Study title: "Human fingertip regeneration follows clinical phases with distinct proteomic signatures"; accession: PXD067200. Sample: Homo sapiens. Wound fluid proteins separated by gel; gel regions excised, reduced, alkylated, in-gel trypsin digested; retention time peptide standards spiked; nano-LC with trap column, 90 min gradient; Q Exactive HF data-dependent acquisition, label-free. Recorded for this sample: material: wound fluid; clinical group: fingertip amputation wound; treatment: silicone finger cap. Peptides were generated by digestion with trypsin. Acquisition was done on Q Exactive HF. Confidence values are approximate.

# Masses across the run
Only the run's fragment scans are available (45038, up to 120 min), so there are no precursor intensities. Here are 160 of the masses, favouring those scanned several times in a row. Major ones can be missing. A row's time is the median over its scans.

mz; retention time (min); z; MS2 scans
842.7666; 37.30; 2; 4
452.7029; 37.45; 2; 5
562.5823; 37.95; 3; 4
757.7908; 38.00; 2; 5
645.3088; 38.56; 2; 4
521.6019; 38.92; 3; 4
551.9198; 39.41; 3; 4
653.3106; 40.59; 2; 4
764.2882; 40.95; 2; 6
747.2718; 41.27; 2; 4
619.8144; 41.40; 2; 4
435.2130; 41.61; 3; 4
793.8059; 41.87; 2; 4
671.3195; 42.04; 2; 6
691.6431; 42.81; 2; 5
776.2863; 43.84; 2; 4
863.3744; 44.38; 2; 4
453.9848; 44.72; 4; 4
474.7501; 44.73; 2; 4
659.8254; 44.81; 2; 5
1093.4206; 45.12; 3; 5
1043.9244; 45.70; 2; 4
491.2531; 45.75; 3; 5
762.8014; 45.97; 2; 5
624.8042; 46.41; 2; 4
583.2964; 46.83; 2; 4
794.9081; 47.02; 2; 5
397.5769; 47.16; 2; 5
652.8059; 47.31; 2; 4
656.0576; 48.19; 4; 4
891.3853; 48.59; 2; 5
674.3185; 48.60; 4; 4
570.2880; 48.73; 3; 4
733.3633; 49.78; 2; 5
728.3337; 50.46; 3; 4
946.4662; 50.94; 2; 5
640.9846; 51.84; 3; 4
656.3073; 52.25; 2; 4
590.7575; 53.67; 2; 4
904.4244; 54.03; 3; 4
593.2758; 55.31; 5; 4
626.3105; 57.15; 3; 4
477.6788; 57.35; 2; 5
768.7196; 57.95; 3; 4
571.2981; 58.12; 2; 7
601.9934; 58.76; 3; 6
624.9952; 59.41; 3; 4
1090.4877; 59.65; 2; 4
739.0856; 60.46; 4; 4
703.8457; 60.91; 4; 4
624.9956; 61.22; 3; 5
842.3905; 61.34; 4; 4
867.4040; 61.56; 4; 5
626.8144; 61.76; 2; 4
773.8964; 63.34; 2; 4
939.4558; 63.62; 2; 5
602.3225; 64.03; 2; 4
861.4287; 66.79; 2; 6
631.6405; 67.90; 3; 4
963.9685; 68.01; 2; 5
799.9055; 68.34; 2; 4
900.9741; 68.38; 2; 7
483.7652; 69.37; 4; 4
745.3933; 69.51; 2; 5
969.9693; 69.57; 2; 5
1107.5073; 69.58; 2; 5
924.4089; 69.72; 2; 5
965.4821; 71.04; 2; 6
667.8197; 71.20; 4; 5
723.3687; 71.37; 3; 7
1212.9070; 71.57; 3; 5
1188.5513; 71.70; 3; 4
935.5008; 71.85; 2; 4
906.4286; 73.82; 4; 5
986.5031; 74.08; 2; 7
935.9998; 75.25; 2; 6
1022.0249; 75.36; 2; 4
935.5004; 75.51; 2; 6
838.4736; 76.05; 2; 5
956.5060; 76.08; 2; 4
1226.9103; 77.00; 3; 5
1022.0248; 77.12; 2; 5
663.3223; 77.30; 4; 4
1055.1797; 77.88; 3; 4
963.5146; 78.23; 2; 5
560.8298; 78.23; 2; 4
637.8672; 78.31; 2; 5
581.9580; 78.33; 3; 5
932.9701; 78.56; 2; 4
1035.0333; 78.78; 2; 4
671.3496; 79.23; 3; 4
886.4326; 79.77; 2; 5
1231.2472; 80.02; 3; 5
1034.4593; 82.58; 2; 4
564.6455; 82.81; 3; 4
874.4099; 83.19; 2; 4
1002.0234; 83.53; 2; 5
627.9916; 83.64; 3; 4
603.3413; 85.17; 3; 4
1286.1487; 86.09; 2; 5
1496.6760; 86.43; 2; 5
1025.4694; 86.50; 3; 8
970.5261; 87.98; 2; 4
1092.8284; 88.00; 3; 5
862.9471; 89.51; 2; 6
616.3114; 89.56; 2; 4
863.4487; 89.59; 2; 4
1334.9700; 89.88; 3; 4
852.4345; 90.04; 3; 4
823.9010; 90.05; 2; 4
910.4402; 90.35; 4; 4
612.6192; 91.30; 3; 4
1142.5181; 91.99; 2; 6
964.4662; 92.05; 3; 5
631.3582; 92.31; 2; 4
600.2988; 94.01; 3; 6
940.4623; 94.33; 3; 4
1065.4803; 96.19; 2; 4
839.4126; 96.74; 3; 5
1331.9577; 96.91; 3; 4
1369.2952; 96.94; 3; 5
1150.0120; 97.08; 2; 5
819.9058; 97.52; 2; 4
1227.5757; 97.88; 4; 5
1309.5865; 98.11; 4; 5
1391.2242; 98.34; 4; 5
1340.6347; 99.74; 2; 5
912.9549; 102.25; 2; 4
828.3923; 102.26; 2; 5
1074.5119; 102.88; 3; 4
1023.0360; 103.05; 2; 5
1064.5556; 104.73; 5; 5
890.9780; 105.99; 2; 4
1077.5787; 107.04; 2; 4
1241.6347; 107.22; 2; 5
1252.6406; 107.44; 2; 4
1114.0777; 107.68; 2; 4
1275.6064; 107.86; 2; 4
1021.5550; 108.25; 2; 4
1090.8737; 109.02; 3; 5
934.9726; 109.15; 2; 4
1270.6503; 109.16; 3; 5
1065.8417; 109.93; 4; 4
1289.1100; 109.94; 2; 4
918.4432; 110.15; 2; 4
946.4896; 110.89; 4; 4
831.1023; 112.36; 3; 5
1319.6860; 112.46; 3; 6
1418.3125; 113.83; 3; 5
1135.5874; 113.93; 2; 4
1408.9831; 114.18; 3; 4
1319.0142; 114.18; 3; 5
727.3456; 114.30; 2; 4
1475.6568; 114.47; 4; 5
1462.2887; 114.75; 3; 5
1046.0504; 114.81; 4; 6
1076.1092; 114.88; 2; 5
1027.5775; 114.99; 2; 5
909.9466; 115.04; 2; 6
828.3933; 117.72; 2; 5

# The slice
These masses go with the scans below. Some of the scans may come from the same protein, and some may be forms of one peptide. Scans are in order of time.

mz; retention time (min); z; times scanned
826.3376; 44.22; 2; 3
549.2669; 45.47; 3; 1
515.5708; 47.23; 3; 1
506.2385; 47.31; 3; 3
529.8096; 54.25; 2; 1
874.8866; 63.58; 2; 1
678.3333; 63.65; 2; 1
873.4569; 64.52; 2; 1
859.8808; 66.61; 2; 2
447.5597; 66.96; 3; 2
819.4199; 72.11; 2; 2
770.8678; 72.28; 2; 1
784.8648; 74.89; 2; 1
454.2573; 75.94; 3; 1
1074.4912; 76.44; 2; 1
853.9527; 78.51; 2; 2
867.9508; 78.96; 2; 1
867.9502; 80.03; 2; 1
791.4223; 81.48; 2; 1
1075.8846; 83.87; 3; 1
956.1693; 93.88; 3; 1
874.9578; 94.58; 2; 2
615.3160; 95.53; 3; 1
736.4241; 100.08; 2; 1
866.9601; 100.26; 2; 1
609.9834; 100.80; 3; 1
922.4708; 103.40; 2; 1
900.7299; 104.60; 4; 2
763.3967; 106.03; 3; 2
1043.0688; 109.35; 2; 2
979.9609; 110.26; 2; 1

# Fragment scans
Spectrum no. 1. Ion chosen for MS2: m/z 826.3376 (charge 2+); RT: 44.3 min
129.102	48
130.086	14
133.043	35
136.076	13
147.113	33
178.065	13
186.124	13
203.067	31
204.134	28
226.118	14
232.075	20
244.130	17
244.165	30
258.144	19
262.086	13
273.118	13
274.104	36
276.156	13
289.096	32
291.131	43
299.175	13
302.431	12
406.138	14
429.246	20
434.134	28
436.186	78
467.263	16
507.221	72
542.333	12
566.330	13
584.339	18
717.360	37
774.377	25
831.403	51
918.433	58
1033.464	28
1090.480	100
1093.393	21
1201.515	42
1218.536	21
Possible peptides:
1. SDAC[+57.0215]QGDSGGPLAC[+57.0215]EK - 99%
Source protein: Hepatocyte growth factor activator serine protease (HGFAC, Q04756)
Fragment ions:
129.102	y1-H2O
130.086	y1-NH3
133.043	imm(C(cam))
147.113	y1
203.067	b2
232.075	AC[+57.0215] internal
258.144	y2-H2O
274.104	b3
276.156	y2
289.096	C[+57.0215]Q internal
406.138	a4
434.134	b4
436.186	y3
507.221	y4
717.360	y6
774.377	y7
831.403	y8
918.433	y9
1033.464	y10
1090.480	y11
1201.515	y12-NH3
1218.536	y12

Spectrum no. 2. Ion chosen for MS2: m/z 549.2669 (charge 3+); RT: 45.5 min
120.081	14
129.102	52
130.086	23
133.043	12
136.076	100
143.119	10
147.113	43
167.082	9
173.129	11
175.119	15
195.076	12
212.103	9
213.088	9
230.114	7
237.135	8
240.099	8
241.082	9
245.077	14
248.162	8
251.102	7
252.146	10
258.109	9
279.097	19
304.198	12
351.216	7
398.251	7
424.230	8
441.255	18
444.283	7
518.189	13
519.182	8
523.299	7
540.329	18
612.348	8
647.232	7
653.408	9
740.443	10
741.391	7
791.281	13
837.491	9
Possible peptides:
1. QEYDESGPSIVHR[+0.9840]K - 90%
Source protein: Actin, cytoplasmic 2 (ACTG1, P63261) (or a close relative)
Fragment ions:
129.102	y1-H2O
130.086	y1-NH3
136.076	imm(Y)
147.113	y1
230.114	a2
237.135	VH internal
240.099	b2-H2O
241.082	b2-NH3
245.077	DE internal
251.102	YD-CO internal
258.109	b2
279.097	YD internal
304.198	y2
424.230	y3-NH3
441.255	y3
518.189	b4-H2O
523.299	y4-NH3
540.329	y4
647.232	b5-H2O
653.408	y5
740.443	y6
791.281	b7-H2O
837.491	y7

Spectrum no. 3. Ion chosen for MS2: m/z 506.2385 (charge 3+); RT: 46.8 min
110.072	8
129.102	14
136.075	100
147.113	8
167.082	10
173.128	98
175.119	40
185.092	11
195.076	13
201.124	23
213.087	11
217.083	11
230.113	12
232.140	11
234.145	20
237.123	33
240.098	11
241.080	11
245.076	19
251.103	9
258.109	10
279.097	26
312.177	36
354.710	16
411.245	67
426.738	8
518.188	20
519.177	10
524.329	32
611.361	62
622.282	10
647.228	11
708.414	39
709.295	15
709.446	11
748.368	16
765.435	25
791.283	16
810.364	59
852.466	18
Compared with scan 2, this peptide measures about 129.09 Da lighter. Shared peaks include scan 2's b2. Moved by the same mass: that scan's y2 to 175.119 (y1 here), y3 to 312.177 (y2 here), y4 to 411.245 (y3 here), y5 to 524.329 (y4 here), y6 to 611.361 (y5 here).
Possible peptides:
1. QEYDESGPSIVHR - 99%
Source protein: Actin, cytoplasmic 2 (ACTG1, P63261) (or a close relative)
Fragment ions:
110.072	imm(H)
136.075	imm(Y)
167.082	PS-H2O internal
173.128	SI-CO internal
175.119	y1
185.092	PS internal
201.124	SI internal
217.083	ES internal
230.113	a2
240.098	b2-H2O
241.080	b2-NH3
245.076	DE internal
251.103	YD-CO internal
258.109	b2
279.097	YD internal
312.177	y2
354.710	y6^2
411.245	y3
426.738	y8^2
518.188	b4-H2O
524.329	y4
611.361	y5
647.228	b5-H2O
708.414	y6
765.435	y7
791.283	b7-H2O
852.466	y8

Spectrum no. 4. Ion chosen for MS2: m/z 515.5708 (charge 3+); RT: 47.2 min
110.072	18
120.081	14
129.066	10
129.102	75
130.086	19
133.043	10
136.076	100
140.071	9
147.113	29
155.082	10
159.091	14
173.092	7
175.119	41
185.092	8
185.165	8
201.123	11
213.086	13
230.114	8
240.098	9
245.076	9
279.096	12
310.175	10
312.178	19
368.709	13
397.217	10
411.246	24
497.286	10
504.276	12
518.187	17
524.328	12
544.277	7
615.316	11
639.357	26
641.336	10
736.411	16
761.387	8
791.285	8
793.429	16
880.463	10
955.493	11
Compared with scan 3, the neutral mass is about 28.00 Da heavier. The peaks in common include scan 3's y1, y2, y3 and y4. Moved by the same mass, divided by the ion's charge: that scan's y5 to 639.357, y6 to 736.411, y6^2 to 368.709, y7 to 793.429, y8 to 880.463.
Possible peptides:
1. QEYDESGPS[+27.9949]IVHR - 90%
Source protein: Actin, cytoplasmic 2 (ACTG1, P63261) (or a close relative)
Fragment ions:
110.072	imm(H)
136.076	imm(Y)
155.082	GP internal
175.119	y1
185.092	PS[+27.9949]-CO internal
213.086	PS[+27.9949] internal
230.114	a2
240.098	b2-H2O
245.076	DE internal
279.096	YD internal
312.178	y2
368.709	y6^2
397.217	y7^2
411.246	y3
518.187	b4-H2O
524.328	y4
639.357	y5
736.411	y6
791.285	b7-H2O
793.429	y7
880.463	y8

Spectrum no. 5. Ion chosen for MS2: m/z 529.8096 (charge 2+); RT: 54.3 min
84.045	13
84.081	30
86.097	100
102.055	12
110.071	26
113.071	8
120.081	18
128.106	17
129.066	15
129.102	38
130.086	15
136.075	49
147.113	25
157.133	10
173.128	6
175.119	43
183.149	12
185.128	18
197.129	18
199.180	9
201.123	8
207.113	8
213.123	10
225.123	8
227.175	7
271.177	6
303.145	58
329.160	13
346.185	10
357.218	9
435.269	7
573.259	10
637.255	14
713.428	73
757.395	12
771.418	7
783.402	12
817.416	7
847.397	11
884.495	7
Possible peptides:
1. [+26.0157]-YRPGTVALR - 85%
2. other - 15%
Source protein: Histone H3.3 (H3-3A, P84243) (or a close relative)
Fragment ions:
86.097	imm(L/I)
136.075	imm(Y)
157.133	AL-CO internal
173.128	TV-CO internal
175.119	y1
185.128	AL internal
201.123	TV internal
271.177	y2-NH3
329.160	b2-NH3
346.185	b2
357.218	y7^2
435.269	y8^2
713.428	y7
771.418	b7
884.495	b8

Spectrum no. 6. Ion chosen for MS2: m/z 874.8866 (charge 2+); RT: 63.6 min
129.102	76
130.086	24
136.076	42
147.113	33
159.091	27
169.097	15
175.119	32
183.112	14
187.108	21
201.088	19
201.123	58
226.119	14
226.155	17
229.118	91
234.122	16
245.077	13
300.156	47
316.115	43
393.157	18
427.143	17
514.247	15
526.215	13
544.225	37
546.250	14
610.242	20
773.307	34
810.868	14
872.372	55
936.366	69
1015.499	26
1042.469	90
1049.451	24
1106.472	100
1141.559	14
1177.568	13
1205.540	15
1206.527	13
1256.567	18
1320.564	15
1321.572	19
Possible peptides:
1. VEAEDVGVYYC[+71.0371]M[+15.9949]QR - 70%
2. other - 30%
Source protein: Immunoglobulin kappa variable 2-40 (IGKV2-40, A0A087WW87), if the peptide is right
Fragment ions:
136.076	imm(Y)
175.119	y1
201.123	a2
229.118	b2
300.156	b3
316.115	AED internal
526.215	b5-H2O
544.225	b5
1049.451	y7
1106.472	y8
1205.540	y9
1256.567	y10-CH4SO
1320.564	y10
1321.572	y10 iso1

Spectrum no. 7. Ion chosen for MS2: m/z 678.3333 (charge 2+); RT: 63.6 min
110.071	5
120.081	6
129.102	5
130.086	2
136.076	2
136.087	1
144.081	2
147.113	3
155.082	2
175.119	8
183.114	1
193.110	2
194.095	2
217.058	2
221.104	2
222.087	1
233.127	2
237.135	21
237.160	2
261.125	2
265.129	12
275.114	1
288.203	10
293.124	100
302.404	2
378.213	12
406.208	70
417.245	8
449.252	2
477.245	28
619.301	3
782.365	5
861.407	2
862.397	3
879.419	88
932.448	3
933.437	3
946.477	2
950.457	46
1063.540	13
Possible peptides:
1. [+26.0157]-EHIAKRAMENM - 40%
2. other - 60%
Source protein: Secretogranin-2 (SCG2, P13521), if the peptide is right
Fragment ions:
110.071	imm(H)
265.129	a2
275.114	b2-H2O
293.124	b2
378.213	a3
406.208	b3
449.252	a4
477.245	b4
861.407	y7-H2O
862.397	y7-NH3
879.419	y7
932.448	y8-H2O
933.437	y8-NH3
950.457	y8
1063.540	y9

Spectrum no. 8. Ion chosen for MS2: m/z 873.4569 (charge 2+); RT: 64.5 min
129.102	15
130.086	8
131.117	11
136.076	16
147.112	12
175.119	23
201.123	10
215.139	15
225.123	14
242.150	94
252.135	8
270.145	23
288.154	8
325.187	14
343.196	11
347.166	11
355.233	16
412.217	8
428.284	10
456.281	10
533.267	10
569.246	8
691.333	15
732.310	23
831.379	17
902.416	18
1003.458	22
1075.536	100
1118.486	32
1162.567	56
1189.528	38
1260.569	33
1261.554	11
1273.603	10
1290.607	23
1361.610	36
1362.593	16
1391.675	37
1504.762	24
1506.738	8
Possible peptides:
1. IQLTQSPSSLSASVGDR - 99%
Source protein: Immunoglobulin kappa variable 1D-13 (IGKV1D-13, A0A0B4J2D9) (or a close relative)
Fragment ions:
175.119	y1
201.123	SL internal
215.139	LT internal
225.123	b2-NH3
242.150	b2
270.145	SSL-H2O internal
288.154	SSL internal
325.187	QLT-H2O internal
343.196	QLT internal
347.166	y3
355.233	b3
428.284	a4
456.281	b4
533.267	y5
691.333	y7
1075.536	y11
1162.567	y12
1273.603	y13-NH3
1391.675	y14
1504.762	y15

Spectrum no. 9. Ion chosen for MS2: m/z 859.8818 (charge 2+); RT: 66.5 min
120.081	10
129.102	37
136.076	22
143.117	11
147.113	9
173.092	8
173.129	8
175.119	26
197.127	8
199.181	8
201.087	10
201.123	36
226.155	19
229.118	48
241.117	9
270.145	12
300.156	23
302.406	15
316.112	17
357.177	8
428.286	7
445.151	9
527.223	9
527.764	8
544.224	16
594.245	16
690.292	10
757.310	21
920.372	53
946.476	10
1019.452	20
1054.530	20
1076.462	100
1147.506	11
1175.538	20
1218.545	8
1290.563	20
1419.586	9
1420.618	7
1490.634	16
Possible peptides:
1. VEAEDVGVYYC[+57.0215]MQR - 99%
Source protein: Immunoglobulin kappa variable 2-40 (IGKV2-40, A0A087WW87)
Fragment ions:
136.076	imm(Y)
173.092	EA-CO internal
175.119	y1
201.087	EA internal
201.123	a2
229.118	b2
300.156	b3
316.112	AED internal
544.224	b5
594.245	y4
757.310	y5
920.372	y6
1019.452	y7
1076.462	y8
1175.538	y9
1290.563	y10
1419.586	y11
1490.634	y12

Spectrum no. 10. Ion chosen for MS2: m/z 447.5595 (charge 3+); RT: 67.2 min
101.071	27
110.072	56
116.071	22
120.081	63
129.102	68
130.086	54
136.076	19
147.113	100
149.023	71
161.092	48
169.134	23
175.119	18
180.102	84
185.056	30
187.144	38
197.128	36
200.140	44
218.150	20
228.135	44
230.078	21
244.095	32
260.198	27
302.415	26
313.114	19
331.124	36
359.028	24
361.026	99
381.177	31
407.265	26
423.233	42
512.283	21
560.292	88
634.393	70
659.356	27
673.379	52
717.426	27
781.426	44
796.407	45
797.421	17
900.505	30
Possible peptides:
1. TSDQIHFFFAK - 99%
Source protein: Antithrombin-III (SERPINC1, P01008)
Fragment ions:
101.071	imm(Q)
110.072	imm(H)
120.081	imm(F)
129.102	y1-H2O
130.086	y1-NH3
147.113	y1
161.092	a2
200.140	y2-H2O
218.150	y2
313.114	SDQ-H2O internal
331.124	SDQ internal
512.283	y4
659.356	y5
796.407	y6

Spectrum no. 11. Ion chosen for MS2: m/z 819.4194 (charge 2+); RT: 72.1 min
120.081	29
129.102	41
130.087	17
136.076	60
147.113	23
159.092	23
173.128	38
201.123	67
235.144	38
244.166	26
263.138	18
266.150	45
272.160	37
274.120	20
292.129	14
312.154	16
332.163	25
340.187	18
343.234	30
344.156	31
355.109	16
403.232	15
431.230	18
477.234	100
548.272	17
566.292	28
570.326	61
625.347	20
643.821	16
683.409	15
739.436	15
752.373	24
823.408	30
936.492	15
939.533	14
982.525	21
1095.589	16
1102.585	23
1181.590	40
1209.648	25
Possible peptides:
1. ASQGISSALAWYQQK - 99%
Source protein: Immunoglobulin kappa variable 1D-13 (IGKV1D-13, A0A0B4J2D9)
Fragment ions:
129.102	y1-H2O
130.087	y1-NH3
136.076	imm(Y)
147.113	y1
159.092	imm(W)
272.160	SAL internal
344.156	b4
403.232	y3
566.292	y4
752.373	y5
823.408	y6
936.492	y7
1181.590	y10

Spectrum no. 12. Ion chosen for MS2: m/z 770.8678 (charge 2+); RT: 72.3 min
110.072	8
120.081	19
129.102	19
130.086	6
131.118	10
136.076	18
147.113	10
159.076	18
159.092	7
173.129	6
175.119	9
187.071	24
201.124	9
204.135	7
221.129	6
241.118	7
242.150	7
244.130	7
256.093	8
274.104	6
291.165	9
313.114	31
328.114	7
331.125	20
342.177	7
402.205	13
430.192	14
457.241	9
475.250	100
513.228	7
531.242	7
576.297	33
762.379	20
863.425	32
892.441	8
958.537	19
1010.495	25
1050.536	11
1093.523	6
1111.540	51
Possible peptides:
1. DASGVTFTWTPSSGK - 99%
Source protein: Immunoglobulin heavy constant alpha 1 (IGHA1, P01876)
Fragment ions:
120.081	imm(F)
129.102	y1-H2O
130.086	y1-NH3
147.113	y1
159.076	a2
159.092	imm(W)
173.129	VT-CO internal
187.071	b2
201.124	VT internal
204.135	y2
244.130	SGV internal
256.093	b3-H2O
274.104	b3
291.165	y3
313.114	b4-H2O
331.125	b4
430.192	b5
457.241	y5-H2O
475.250	y5
513.228	b6-H2O
531.242	b6
576.297	y6
762.379	y7
863.425	y8
1010.495	y9
1093.523	y10-H2O
1111.540	y10

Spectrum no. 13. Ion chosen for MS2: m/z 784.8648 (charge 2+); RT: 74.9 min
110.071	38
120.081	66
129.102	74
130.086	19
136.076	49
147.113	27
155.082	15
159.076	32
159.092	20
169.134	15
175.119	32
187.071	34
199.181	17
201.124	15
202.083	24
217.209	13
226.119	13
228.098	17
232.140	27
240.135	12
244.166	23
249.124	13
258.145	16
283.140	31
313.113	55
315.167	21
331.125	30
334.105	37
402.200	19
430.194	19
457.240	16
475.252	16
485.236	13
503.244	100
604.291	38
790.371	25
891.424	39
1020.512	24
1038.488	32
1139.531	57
Possible peptides:
1. DASGVTFTWTPSS[+27.9949]GK - 40%
2. DASGVTFTWTPS[+27.9949]SGK - 40%
3. DASGVTFTWT[+27.9949]PSSGK - 5%
The site of the modification is ambiguous.
Source protein: Immunoglobulin heavy constant alpha 1 (IGHA1, P01876)
Fragment ions, assuming the first:
120.081	imm(F)
129.102	y1-H2O
130.086	y1-NH3
147.113	y1
159.076	a2
159.092	imm(W)
187.071	b2
201.124	VT internal
240.135	GVT-H2O internal
249.124	TF internal
258.145	GVT internal
313.113	b4-H2O
315.167	ASGV internal
331.125	b4
402.200	a5
430.194	b5
485.236	y5-H2O
503.244	y5
604.291	y6
790.371	y7
891.424	y8
1038.488	y9
1139.531	y10

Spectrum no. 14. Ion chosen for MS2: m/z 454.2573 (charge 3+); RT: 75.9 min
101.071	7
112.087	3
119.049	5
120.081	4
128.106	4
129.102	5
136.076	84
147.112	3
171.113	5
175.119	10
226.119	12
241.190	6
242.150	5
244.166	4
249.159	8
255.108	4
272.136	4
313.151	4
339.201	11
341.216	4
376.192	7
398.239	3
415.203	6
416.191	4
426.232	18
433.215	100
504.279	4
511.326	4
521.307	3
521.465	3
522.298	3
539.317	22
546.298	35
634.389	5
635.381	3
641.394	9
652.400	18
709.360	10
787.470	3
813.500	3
Possible peptides:
1. SPQLLIYLGSNR - 99%
Source protein: Immunoglobulin kappa variable 2D-28 (IGKV2D-28, P01615)
Fragment ions:
101.071	imm(Q)
112.087	imm(R-NH3)
136.076	imm(Y)
171.113	LG internal
175.119	y1
226.119	PQ internal
242.150	QL internal
272.136	y2-NH3
313.151	b3
339.201	PQL internal
376.192	y3
398.239	a4
415.203	y4-H2O
416.191	y4-NH3
426.232	b4
433.215	y4
521.307	b5-H2O
539.317	b5
546.298	y5
634.389	b6-H2O
652.400	b6
709.360	y6

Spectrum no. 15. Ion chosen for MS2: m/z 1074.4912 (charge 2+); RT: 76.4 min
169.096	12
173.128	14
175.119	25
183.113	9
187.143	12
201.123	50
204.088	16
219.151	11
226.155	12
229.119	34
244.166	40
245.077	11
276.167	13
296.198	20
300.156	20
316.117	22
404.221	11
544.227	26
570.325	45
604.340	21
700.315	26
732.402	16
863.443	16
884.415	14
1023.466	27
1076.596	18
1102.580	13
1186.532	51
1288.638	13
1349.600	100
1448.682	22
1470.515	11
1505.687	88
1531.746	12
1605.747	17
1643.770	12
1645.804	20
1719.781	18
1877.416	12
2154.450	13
Relative to scan 9, the neutral mass is about 429.22 Da heavier. The peaks in common include that scan's b2, b3 and b5. Moved by the same mass: scan 9's y4 to 1023.466 (y8 here), y5 to 1186.532 (y9 here), y6 to 1349.600 (y10 here), y7 to 1448.682 (y11 here), y8 to 1505.687 (y12 here).
Possible peptides:
1. VEAEDVGVYYCMQRIEFP - 99%
Source protein: Immunoglobulin kappa variable 2-40 (IGKV2-40, A0A087WW87)
Fragment ions:
201.123	a2
229.119	b2
245.077	ED internal
300.156	b3
544.227	b5
700.315	b7
1023.466	y8
1186.532	y9
1349.600	y10
1448.682	y11
1505.687	y12
1719.781	y14

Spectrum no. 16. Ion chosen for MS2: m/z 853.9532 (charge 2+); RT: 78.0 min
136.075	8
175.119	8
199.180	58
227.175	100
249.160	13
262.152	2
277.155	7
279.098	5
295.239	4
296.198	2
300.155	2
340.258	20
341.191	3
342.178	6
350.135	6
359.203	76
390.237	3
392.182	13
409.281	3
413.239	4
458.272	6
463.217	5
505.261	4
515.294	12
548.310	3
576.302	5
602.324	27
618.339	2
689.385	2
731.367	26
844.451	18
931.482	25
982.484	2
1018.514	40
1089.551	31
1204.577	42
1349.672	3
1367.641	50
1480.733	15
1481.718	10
Possible peptides:
1. LLIYDASSLESGVPSR - 99%
Source protein: Immunoglobulin kappa variable 1D-13 (IGKV1D-13, A0A0B4J2D9)
Fragment ions:
136.075	imm(Y)
175.119	y1
199.180	a2
227.175	b2
249.160	IY-CO internal
262.152	y2
277.155	IY internal
279.098	YD internal
340.258	b3
341.191	y3-H2O
342.178	y3-NH3
350.135	YDA internal
359.203	y3
390.237	LIY internal
392.182	IYD internal
458.272	y4
463.217	IYDA internal
505.261	LIYD internal
515.294	y5
602.324	y6
689.385	b6
731.367	y7
844.451	y8
931.482	y9
1018.514	y10
1089.551	y11
1204.577	y12
1367.641	y13
1480.733	y14

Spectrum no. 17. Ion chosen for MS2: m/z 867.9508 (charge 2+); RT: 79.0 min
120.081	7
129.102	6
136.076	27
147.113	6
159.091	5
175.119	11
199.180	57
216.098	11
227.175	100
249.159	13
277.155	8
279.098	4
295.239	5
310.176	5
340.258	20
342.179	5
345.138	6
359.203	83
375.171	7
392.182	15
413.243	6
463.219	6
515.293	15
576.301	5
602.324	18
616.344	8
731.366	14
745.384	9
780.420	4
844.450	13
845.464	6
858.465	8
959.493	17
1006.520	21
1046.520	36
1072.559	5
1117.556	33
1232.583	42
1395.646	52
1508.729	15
Compared with scan 16, this peptide measures about 28.00 Da heavier. Recurring here: that scan's b2, b3, y1, y3, y5, y6, y7 and y8. Shifted by that mass: scan 16's y9 to 959.493, y10 to 1046.520, y11 to 1117.556, y12 to 1232.583, y13 to 1395.646.
Possible peptides:
1. LLIYDASS[+27.9949]LESGVPSR - 85%
2. other - 15%
Source protein: Immunoglobulin kappa variable 1D-13 (IGKV1D-13, A0A0B4J2D9)
Fragment ions:
136.076	imm(Y)
175.119	y1
199.180	a2
227.175	b2
249.159	IY-CO internal
277.155	IY internal
279.098	YD internal
340.258	b3
342.179	y3-NH3
359.203	y3
392.182	IYD internal
463.219	IYDA internal
515.293	y5
602.324	y6
731.366	y7
844.450	y8
959.493	y9
1046.520	y10
1117.556	y11
1232.583	y12
1395.646	y13
1508.729	y14

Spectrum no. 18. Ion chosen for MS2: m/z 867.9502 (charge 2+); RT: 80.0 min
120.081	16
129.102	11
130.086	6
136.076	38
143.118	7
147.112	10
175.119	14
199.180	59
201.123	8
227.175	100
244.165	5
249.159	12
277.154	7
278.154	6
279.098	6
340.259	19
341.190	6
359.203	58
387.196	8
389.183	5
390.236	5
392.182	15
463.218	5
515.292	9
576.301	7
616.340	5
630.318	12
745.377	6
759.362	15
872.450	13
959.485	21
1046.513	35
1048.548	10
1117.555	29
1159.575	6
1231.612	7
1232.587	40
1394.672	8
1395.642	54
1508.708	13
The same precursor as scan 17. A modification may sit on another residue here, which would move the fragments between the two sites. Recurring here: scan 17's y3, y5, y9, y10, y11, y12, y13 and y14.
Possible peptides:
1. LLIYDASSLES[+27.9949]GVPSR - 90%
Source protein: Immunoglobulin kappa variable 1D-13 (IGKV1D-13, A0A0B4J2D9)
Fragment ions:
136.076	imm(Y)
175.119	y1
199.180	a2
201.123	SL internal
227.175	b2
249.159	IY-CO internal
277.154	IY internal
279.098	YD internal
340.259	b3
341.190	y3-H2O
359.203	y3
390.236	LIY internal
392.182	IYD internal
463.218	IYDA internal
515.292	y5
630.318	y6
759.362	y7
872.450	y8
959.485	y9
1046.513	y10
1117.555	y11
1232.587	y12
1395.642	y13
1508.708	y14

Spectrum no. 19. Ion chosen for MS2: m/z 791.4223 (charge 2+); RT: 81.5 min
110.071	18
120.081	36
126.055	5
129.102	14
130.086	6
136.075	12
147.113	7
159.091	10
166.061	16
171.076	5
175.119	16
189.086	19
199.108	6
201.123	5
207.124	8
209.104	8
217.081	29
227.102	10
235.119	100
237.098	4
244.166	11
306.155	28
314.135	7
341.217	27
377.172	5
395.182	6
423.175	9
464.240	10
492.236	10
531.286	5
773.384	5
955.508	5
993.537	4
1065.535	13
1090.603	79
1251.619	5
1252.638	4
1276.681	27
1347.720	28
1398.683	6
Possible peptides:
1. PHAWPFMVSLQLR - 90%
Source protein: Neutrophil elastase (ELANE, P08246)
Fragment ions:
110.071	imm(H)
120.081	imm(F)
159.091	imm(W)
175.119	y1
201.123	SL internal
207.124	a2
209.104	HA internal
235.119	b2
306.155	b3
395.182	HAW internal
464.240	a4
492.236	b4
1090.603	y9
1276.681	y10
1347.720	y11

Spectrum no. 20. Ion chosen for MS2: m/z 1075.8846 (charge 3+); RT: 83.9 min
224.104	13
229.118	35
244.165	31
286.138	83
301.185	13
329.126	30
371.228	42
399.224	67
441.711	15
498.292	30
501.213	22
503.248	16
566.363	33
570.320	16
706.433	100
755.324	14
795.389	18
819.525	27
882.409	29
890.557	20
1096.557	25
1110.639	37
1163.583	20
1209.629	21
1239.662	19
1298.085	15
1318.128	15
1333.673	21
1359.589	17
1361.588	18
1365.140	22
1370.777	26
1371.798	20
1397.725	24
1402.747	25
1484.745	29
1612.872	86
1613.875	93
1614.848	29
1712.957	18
Possible peptides:
1. [+26.0157]-TTGIVM[+15.9949]DSGDGVTHTVPIYEGYALPHAILR - 35%
2. other - 65%
Source protein: Actin, cytoplasmic 2 (ACTG1, P63261) (or a close relative), if the peptide is right
Fragment ions:
229.118	b2
286.138	b3
371.228	a4
399.224	b4
498.292	b5
503.248	PIYE internal
706.433	y6
819.525	y7
890.557	y8
1110.639	y10
1402.747	y12
1612.872	y14
1613.875	y14 iso1

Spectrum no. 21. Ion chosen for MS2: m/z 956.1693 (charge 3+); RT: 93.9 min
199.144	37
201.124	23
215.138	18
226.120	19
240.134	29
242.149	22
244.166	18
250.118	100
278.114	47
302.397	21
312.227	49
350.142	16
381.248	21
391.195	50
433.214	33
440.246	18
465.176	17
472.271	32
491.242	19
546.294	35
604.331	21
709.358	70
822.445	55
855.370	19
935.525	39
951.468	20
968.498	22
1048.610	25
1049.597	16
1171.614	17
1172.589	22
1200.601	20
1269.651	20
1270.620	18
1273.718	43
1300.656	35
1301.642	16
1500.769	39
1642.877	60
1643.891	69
Against scan 14, the neutral mass is about 1505.74 Da heavier. Recurring here: scan 14's y4, y5 and y6.
Possible peptides:
1. NYLDWYLQKPGQSPQLLIYLGSNR - 90%
Source protein: Immunoglobulin kappa variable 2D-28 (IGKV2D-28, P01615)
Fragment ions:
242.149	LQ internal
250.118	a2
278.114	b2
391.195	b3
433.214	y4
465.176	DWY internal
546.294	y5
709.358	y6
822.445	y7
855.370	b6
935.525	y8
1048.610	y9
1273.718	y11
1642.877	y15
1643.891	y15 iso1

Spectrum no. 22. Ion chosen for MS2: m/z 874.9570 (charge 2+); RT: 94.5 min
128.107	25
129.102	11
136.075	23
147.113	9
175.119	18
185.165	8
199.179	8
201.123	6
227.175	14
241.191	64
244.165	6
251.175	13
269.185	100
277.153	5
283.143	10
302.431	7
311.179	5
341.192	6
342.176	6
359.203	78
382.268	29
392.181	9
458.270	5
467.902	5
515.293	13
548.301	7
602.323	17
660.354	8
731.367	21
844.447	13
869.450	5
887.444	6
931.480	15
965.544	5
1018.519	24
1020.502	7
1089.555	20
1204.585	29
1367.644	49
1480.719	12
Relative to scan 16, this peptide measures about 42.01 Da heavier. Shared peaks include scan 16's y7, y8, y9, y10, y11, y12, y13 and y14. Shifted by that mass: scan 16's b2 to 269.185, b3 to 382.268.
Possible peptides:
1. [+42.0106]-LLIYDASSLESGVPSR - 85%
2. other - 15%
Source protein: Immunoglobulin kappa variable 1D-13 (IGKV1D-13, A0A0B4J2D9)
Fragment ions:
128.107	a1
136.075	imm(Y)
175.119	y1
199.179	LI-CO internal
201.123	SL internal
227.175	LI internal
241.191	a2
251.175	b2-H2O
269.185	b2
277.153	IY internal
341.192	y3-H2O
342.176	y3-NH3
359.203	y3
382.268	b3
392.181	IYD internal
458.270	y4
515.293	y5
602.323	y6
660.354	b5
731.367	y7
844.447	y8
887.444	b8-H2O
931.480	y9
1018.519	y10
1089.555	y11
1204.585	y12
1367.644	y13
1480.719	y14

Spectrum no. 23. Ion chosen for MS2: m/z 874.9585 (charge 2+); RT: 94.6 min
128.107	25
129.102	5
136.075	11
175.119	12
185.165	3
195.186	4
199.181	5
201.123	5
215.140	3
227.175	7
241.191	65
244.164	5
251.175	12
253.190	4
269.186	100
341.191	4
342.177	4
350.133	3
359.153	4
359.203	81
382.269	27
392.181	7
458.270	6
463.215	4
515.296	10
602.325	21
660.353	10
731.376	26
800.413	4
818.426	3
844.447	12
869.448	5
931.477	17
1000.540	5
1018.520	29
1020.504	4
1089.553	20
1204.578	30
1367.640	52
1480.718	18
The same precursor as scan 22 and at about the same time. Shared peaks include that scan's y7, y8, y9, y10, y11, y12, y13 and y14.
Possible peptides:
1. [+42.0106]-LLIYDASSLESGVPSR - 80%
2. other - 20%
Source protein: Immunoglobulin kappa variable 1D-13 (IGKV1D-13, A0A0B4J2D9), if the peptide is right
Fragment ions:
128.107	a1
136.075	imm(Y)
175.119	y1
199.181	LI-CO internal
201.123	SL internal
227.175	LI internal
241.191	a2
251.175	b2-H2O
269.186	b2
341.191	y3-H2O
342.177	y3-NH3
350.133	YDA internal
359.203	y3
382.269	b3
392.181	IYD internal
458.270	y4
463.215	IYDA internal
515.296	y5
602.325	y6
660.353	b5
731.376	y7
800.413	b7-H2O
818.426	b7
844.447	y8
931.477	y9
1000.540	b9-H2O
1018.520	y10
1089.553	y11
1204.578	y12
1367.640	y13
1480.718	y14

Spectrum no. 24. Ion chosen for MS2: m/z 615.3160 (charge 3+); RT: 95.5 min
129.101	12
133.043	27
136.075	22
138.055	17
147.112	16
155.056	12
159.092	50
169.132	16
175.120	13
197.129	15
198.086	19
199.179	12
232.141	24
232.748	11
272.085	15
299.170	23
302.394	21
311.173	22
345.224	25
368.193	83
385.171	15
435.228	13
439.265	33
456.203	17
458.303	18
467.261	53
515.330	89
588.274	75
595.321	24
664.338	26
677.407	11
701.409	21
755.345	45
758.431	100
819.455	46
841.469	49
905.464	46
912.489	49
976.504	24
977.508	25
Possible peptides:
1. [+26.0157]-LGNGVQC[+57.0215]LAM[+15.9949]GWGLLGR - 90%
Source protein: Neutrophil elastase (ELANE, P08246)
Fragment ions:
133.043	imm(C(cam))
159.092	imm(W)
169.132	a2
175.120	y1
197.129	b2
232.141	y2
311.173	b3
345.224	y3
368.193	b4
439.265	a5
467.261	b5
515.330	y5
595.321	b6
701.409	y6
755.345	b7
758.431	y7
841.469	y8-CH4SO
905.464	y8
976.504	y9
977.508	y9 iso1

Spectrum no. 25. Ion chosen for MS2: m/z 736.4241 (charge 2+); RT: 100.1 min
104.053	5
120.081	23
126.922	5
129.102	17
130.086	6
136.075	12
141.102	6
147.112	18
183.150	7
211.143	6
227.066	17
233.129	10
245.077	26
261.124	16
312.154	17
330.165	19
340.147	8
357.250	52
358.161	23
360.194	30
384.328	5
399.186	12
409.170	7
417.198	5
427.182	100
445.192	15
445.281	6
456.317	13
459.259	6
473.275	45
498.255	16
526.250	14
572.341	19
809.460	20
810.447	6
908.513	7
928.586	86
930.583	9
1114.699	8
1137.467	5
Possible peptides: unidentified

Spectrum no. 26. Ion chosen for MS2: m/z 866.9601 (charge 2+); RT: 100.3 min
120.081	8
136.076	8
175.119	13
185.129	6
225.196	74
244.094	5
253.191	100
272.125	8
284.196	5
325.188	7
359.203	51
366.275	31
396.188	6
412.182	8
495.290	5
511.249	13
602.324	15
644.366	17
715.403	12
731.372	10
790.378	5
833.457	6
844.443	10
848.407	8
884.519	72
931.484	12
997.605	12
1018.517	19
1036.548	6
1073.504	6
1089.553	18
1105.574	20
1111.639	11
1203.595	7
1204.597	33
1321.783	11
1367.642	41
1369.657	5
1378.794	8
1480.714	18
Against scan 16, this peptide measures about 26.01 Da heavier. Shared peaks include that scan's y6, y7, y8, y9, y10, y11, y13 and y14. Shifted by that mass: that scan's b2 to 253.191, b3 to 366.275, b6 to 715.403.
Possible peptides:
1. [+26.0157]-LLIYDASSLESGVPSR - 85%
2. other - 15%
Source protein: Immunoglobulin kappa variable 1D-13 (IGKV1D-13, A0A0B4J2D9)
Fragment ions:
136.076	imm(Y)
175.119	y1
225.196	a2
253.191	b2
359.203	y3
366.275	b3
602.324	y6
644.366	b5
715.403	b6
731.372	y7
844.443	y8
931.484	y9
1018.517	y10
1089.553	y11
1367.642	y13
1480.714	y14

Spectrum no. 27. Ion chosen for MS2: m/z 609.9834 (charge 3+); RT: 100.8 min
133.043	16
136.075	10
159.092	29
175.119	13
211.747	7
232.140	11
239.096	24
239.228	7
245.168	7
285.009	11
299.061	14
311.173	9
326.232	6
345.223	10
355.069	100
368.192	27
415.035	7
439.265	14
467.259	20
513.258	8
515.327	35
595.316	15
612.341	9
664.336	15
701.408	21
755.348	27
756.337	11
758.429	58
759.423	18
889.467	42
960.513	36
Against scan 24, this peptide measures about 16.00 Da lighter. The peaks in common include that scan's b6, b7, y1, y2, y3, y5, y6 and y7. Moved by the same mass: that scan's y8 to 889.467, y9 to 960.513.
Possible peptides:
1. [+26.0157]-LGNGVQC[+57.0215]LAMGWGLLGR - 85%
2. other - 15%
Source protein: Neutrophil elastase (ELANE, P08246)
Fragment ions:
133.043	imm(C(cam))
159.092	imm(W)
175.119	y1
232.140	y2
311.173	b3
345.223	y3
368.192	b4
439.265	a5
467.259	b5
515.327	y5
595.316	b6
701.408	y6
755.348	b7
758.429	y7
889.467	y8
960.513	y9

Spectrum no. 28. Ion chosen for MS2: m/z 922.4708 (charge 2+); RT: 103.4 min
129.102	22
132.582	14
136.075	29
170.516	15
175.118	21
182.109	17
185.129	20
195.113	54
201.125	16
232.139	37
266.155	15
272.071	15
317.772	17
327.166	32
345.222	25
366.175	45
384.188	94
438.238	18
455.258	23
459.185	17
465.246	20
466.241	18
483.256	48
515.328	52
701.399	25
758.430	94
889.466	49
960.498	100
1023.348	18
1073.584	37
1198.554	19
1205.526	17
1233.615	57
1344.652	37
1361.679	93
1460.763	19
Relative to scan 27, the neutral mass is about 16.00 Da heavier. The peaks in common include scan 27's y1, y2, y3, y5, y6, y7, y8 and y9. Shifted by that mass: that scan's b3 to 327.166, b4 to 384.188, b5 to 483.256.
Possible peptides:
1. [+42.0106]-LGNGVQC[+57.0215]LAMGWGLLGR - 85%
2. other - 15%
Source protein: Neutrophil elastase (ELANE, P08246)
Fragment ions:
175.118	y1
185.129	a2
195.113	b2-H2O
232.139	y2
327.166	b3
345.222	y3
366.175	b4-H2O
384.188	b4
455.258	a5
465.246	b5-H2O
483.256	b5
515.328	y5
701.399	y6
758.430	y7
889.466	y8
960.498	y9
1073.584	y10
1233.615	y11
1344.652	y12-NH3
1361.679	y12
1460.763	y13

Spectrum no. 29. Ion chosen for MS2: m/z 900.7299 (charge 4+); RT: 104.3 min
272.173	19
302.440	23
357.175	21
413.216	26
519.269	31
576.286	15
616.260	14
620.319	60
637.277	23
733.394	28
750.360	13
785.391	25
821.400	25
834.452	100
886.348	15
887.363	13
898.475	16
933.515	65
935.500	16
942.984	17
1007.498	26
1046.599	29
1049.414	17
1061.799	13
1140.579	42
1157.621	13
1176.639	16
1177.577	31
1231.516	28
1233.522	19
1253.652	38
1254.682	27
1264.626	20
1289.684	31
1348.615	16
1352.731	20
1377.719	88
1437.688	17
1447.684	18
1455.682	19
Possible peptides: unassigned

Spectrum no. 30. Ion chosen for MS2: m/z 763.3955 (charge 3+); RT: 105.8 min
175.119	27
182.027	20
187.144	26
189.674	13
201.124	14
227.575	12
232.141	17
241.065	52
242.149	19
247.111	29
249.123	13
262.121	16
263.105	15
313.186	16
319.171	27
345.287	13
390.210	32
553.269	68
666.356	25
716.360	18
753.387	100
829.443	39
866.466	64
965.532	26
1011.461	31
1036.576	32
Possible peptides:
1. FNTPAM[+15.9949]YVAIQAVLSLYASGR - 95%
Source protein: Actin, cytoplasmic 2 (ACTG1, P63261) (or a close relative)
Fragment ions:
175.119	y1
201.124	LS internal
232.141	y2
242.149	IQ internal
262.121	b2
313.186	AIQ internal
319.171	y3
390.210	y4
553.269	y5
666.356	y6
753.387	y7
866.466	y8
965.532	y9
1011.461	b9
1036.576	y10

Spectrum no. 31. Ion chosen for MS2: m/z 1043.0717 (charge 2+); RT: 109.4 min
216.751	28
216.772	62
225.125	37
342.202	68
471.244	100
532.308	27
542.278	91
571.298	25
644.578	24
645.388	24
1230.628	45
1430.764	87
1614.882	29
Possible peptides:
1. [+42.0106]-SLVEAISLWNEGVLAADKK - 90%
Source protein: Neutrophil cytosol factor 2 (NCF2, P19878)
Fragment ions:
225.125	b2-H2O
342.202	b3
471.244	b4
532.308	y5
542.278	b5
645.388	y6
1430.764	y13
1614.882	y15

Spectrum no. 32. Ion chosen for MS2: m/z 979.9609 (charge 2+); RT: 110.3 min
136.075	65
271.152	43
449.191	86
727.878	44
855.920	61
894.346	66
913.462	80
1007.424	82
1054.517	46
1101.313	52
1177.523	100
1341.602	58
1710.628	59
Possible peptides:
1. N[+0.9840]GVAYLYGIISWGDGC[+57.0215]GR - 55%
2. other - 45%
Source protein: Hepatocyte growth factor activator serine protease (HGFAC, Q04756), if the peptide is right
Fragment ions:
136.075	imm(Y)
449.191	y4
894.346	y8
1007.424	y9
1177.523	y11

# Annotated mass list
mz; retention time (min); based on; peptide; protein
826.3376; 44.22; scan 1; SDAC[+57.0215]QGDSGGPLAC[+57.0215]EK; HGFAC
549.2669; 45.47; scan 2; QEYDESGPSIVHR[+0.9840]K; ACTG1 (or a close relative)
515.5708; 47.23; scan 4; QEYDESGPS[+27.9949]IVHR; ACTG1 (or a close relative)
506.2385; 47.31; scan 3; QEYDESGPSIVHR; ACTG1 (or a close relative)
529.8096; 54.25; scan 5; [+26.0157]-YRPGTVALR; H3-3A (or a close relative)
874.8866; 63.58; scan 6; VEAEDVGVYYC[+71.0371]M[+15.9949]QR (uncertain); IGKV2-40, if the peptide is right
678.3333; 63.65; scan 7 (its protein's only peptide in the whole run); [+26.0157]-EHIAKRAMENM (only a guess); SCG2, if the peptide is right (rests on one peptide)
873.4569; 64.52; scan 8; IQLTQSPSSLSASVGDR; IGKV1D-13 (or a close relative)
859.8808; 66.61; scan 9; VEAEDVGVYYC[+57.0215]MQR; IGKV2-40
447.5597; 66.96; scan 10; TSDQIHFFFAK; SERPINC1
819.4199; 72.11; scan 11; ASQGISSALAWYQQK; IGKV1D-13
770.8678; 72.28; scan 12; DASGVTFTWTPSSGK; IGHA1
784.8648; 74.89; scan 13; DASGVTFTWTPSS[+27.9949]GK (site uncertain); IGHA1
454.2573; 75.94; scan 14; SPQLLIYLGSNR; IGKV2D-28
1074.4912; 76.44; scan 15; VEAEDVGVYYCMQRIEFP; IGKV2-40
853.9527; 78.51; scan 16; LLIYDASSLESGVPSR; IGKV1D-13
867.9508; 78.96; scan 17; LLIYDASS[+27.9949]LESGVPSR; IGKV1D-13
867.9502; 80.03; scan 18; LLIYDASSLES[+27.9949]GVPSR; IGKV1D-13
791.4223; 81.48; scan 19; PHAWPFMVSLQLR; ELANE
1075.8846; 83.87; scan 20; [+26.0157]-TTGIVM[+15.9949]DSGDGVTHTVPIYEGYALPHAILR (only a guess); ACTG1 (or a close relative), if the peptide is right
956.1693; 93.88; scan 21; NYLDWYLQKPGQSPQLLIYLGSNR; IGKV2D-28
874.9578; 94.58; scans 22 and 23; [+42.0106]-LLIYDASSLESGVPSR; IGKV1D-13
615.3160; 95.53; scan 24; [+26.0157]-LGNGVQC[+57.0215]LAM[+15.9949]GWGLLGR; ELANE
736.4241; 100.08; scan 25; not assigned; -
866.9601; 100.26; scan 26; [+26.0157]-LLIYDASSLESGVPSR; IGKV1D-13
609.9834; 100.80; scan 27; [+26.0157]-LGNGVQC[+57.0215]LAMGWGLLGR; ELANE
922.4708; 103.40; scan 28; [+42.0106]-LGNGVQC[+57.0215]LAMGWGLLGR; ELANE
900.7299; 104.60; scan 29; not assigned; -
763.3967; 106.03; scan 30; FNTPAM[+15.9949]YVAIQAVLSLYASGR; ACTG1 (or a close relative)
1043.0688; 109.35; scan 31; [+42.0106]-SLVEAISLWNEGVLAADKK; NCF2
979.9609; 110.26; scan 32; N[+0.9840]GVAYLYGIISWGDGC[+57.0215]GR (uncertain); HGFAC, if the peptide is right

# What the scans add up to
- Scans 2, 3, 4 and 30: 3 peptides of Actin, cytoplasmic 2 (ACTG1, P63261). These scans cover residues 127-147 and 360-373 of its 375 residues. Each could also come from a close relative. Scan 20 may belong here too.
- Scans 8, 11, 16, 17, 18, 22 and 26: 3 peptides of Immunoglobulin kappa variable 1D-13 (IGKV1D-13, A0A0B4J2D9). These scans cover residues 24-40, 47-61 and 68-83 of its 117 residues. 1 of the peptides could also come from a close relative. Scan 23 may belong here too.
- Scans 9 and 15: 2 peptides of Immunoglobulin kappa variable 2-40 (IGKV2-40, A0A087WW87). These scans cover residues 104-121 of its 121 residues. Scan 6 may belong here too.
- Scans 14 and 21: 2 peptides of Immunoglobulin kappa variable 2D-28 (IGKV2D-28, P01615). These scans cover residues 56-79 of its 120 residues.
- Scans 19, 24, 27 and 28: 2 peptides of Neutrophil elastase (ELANE, P08246). These scans cover residues 38-50 and 145-161 of its 267 residues.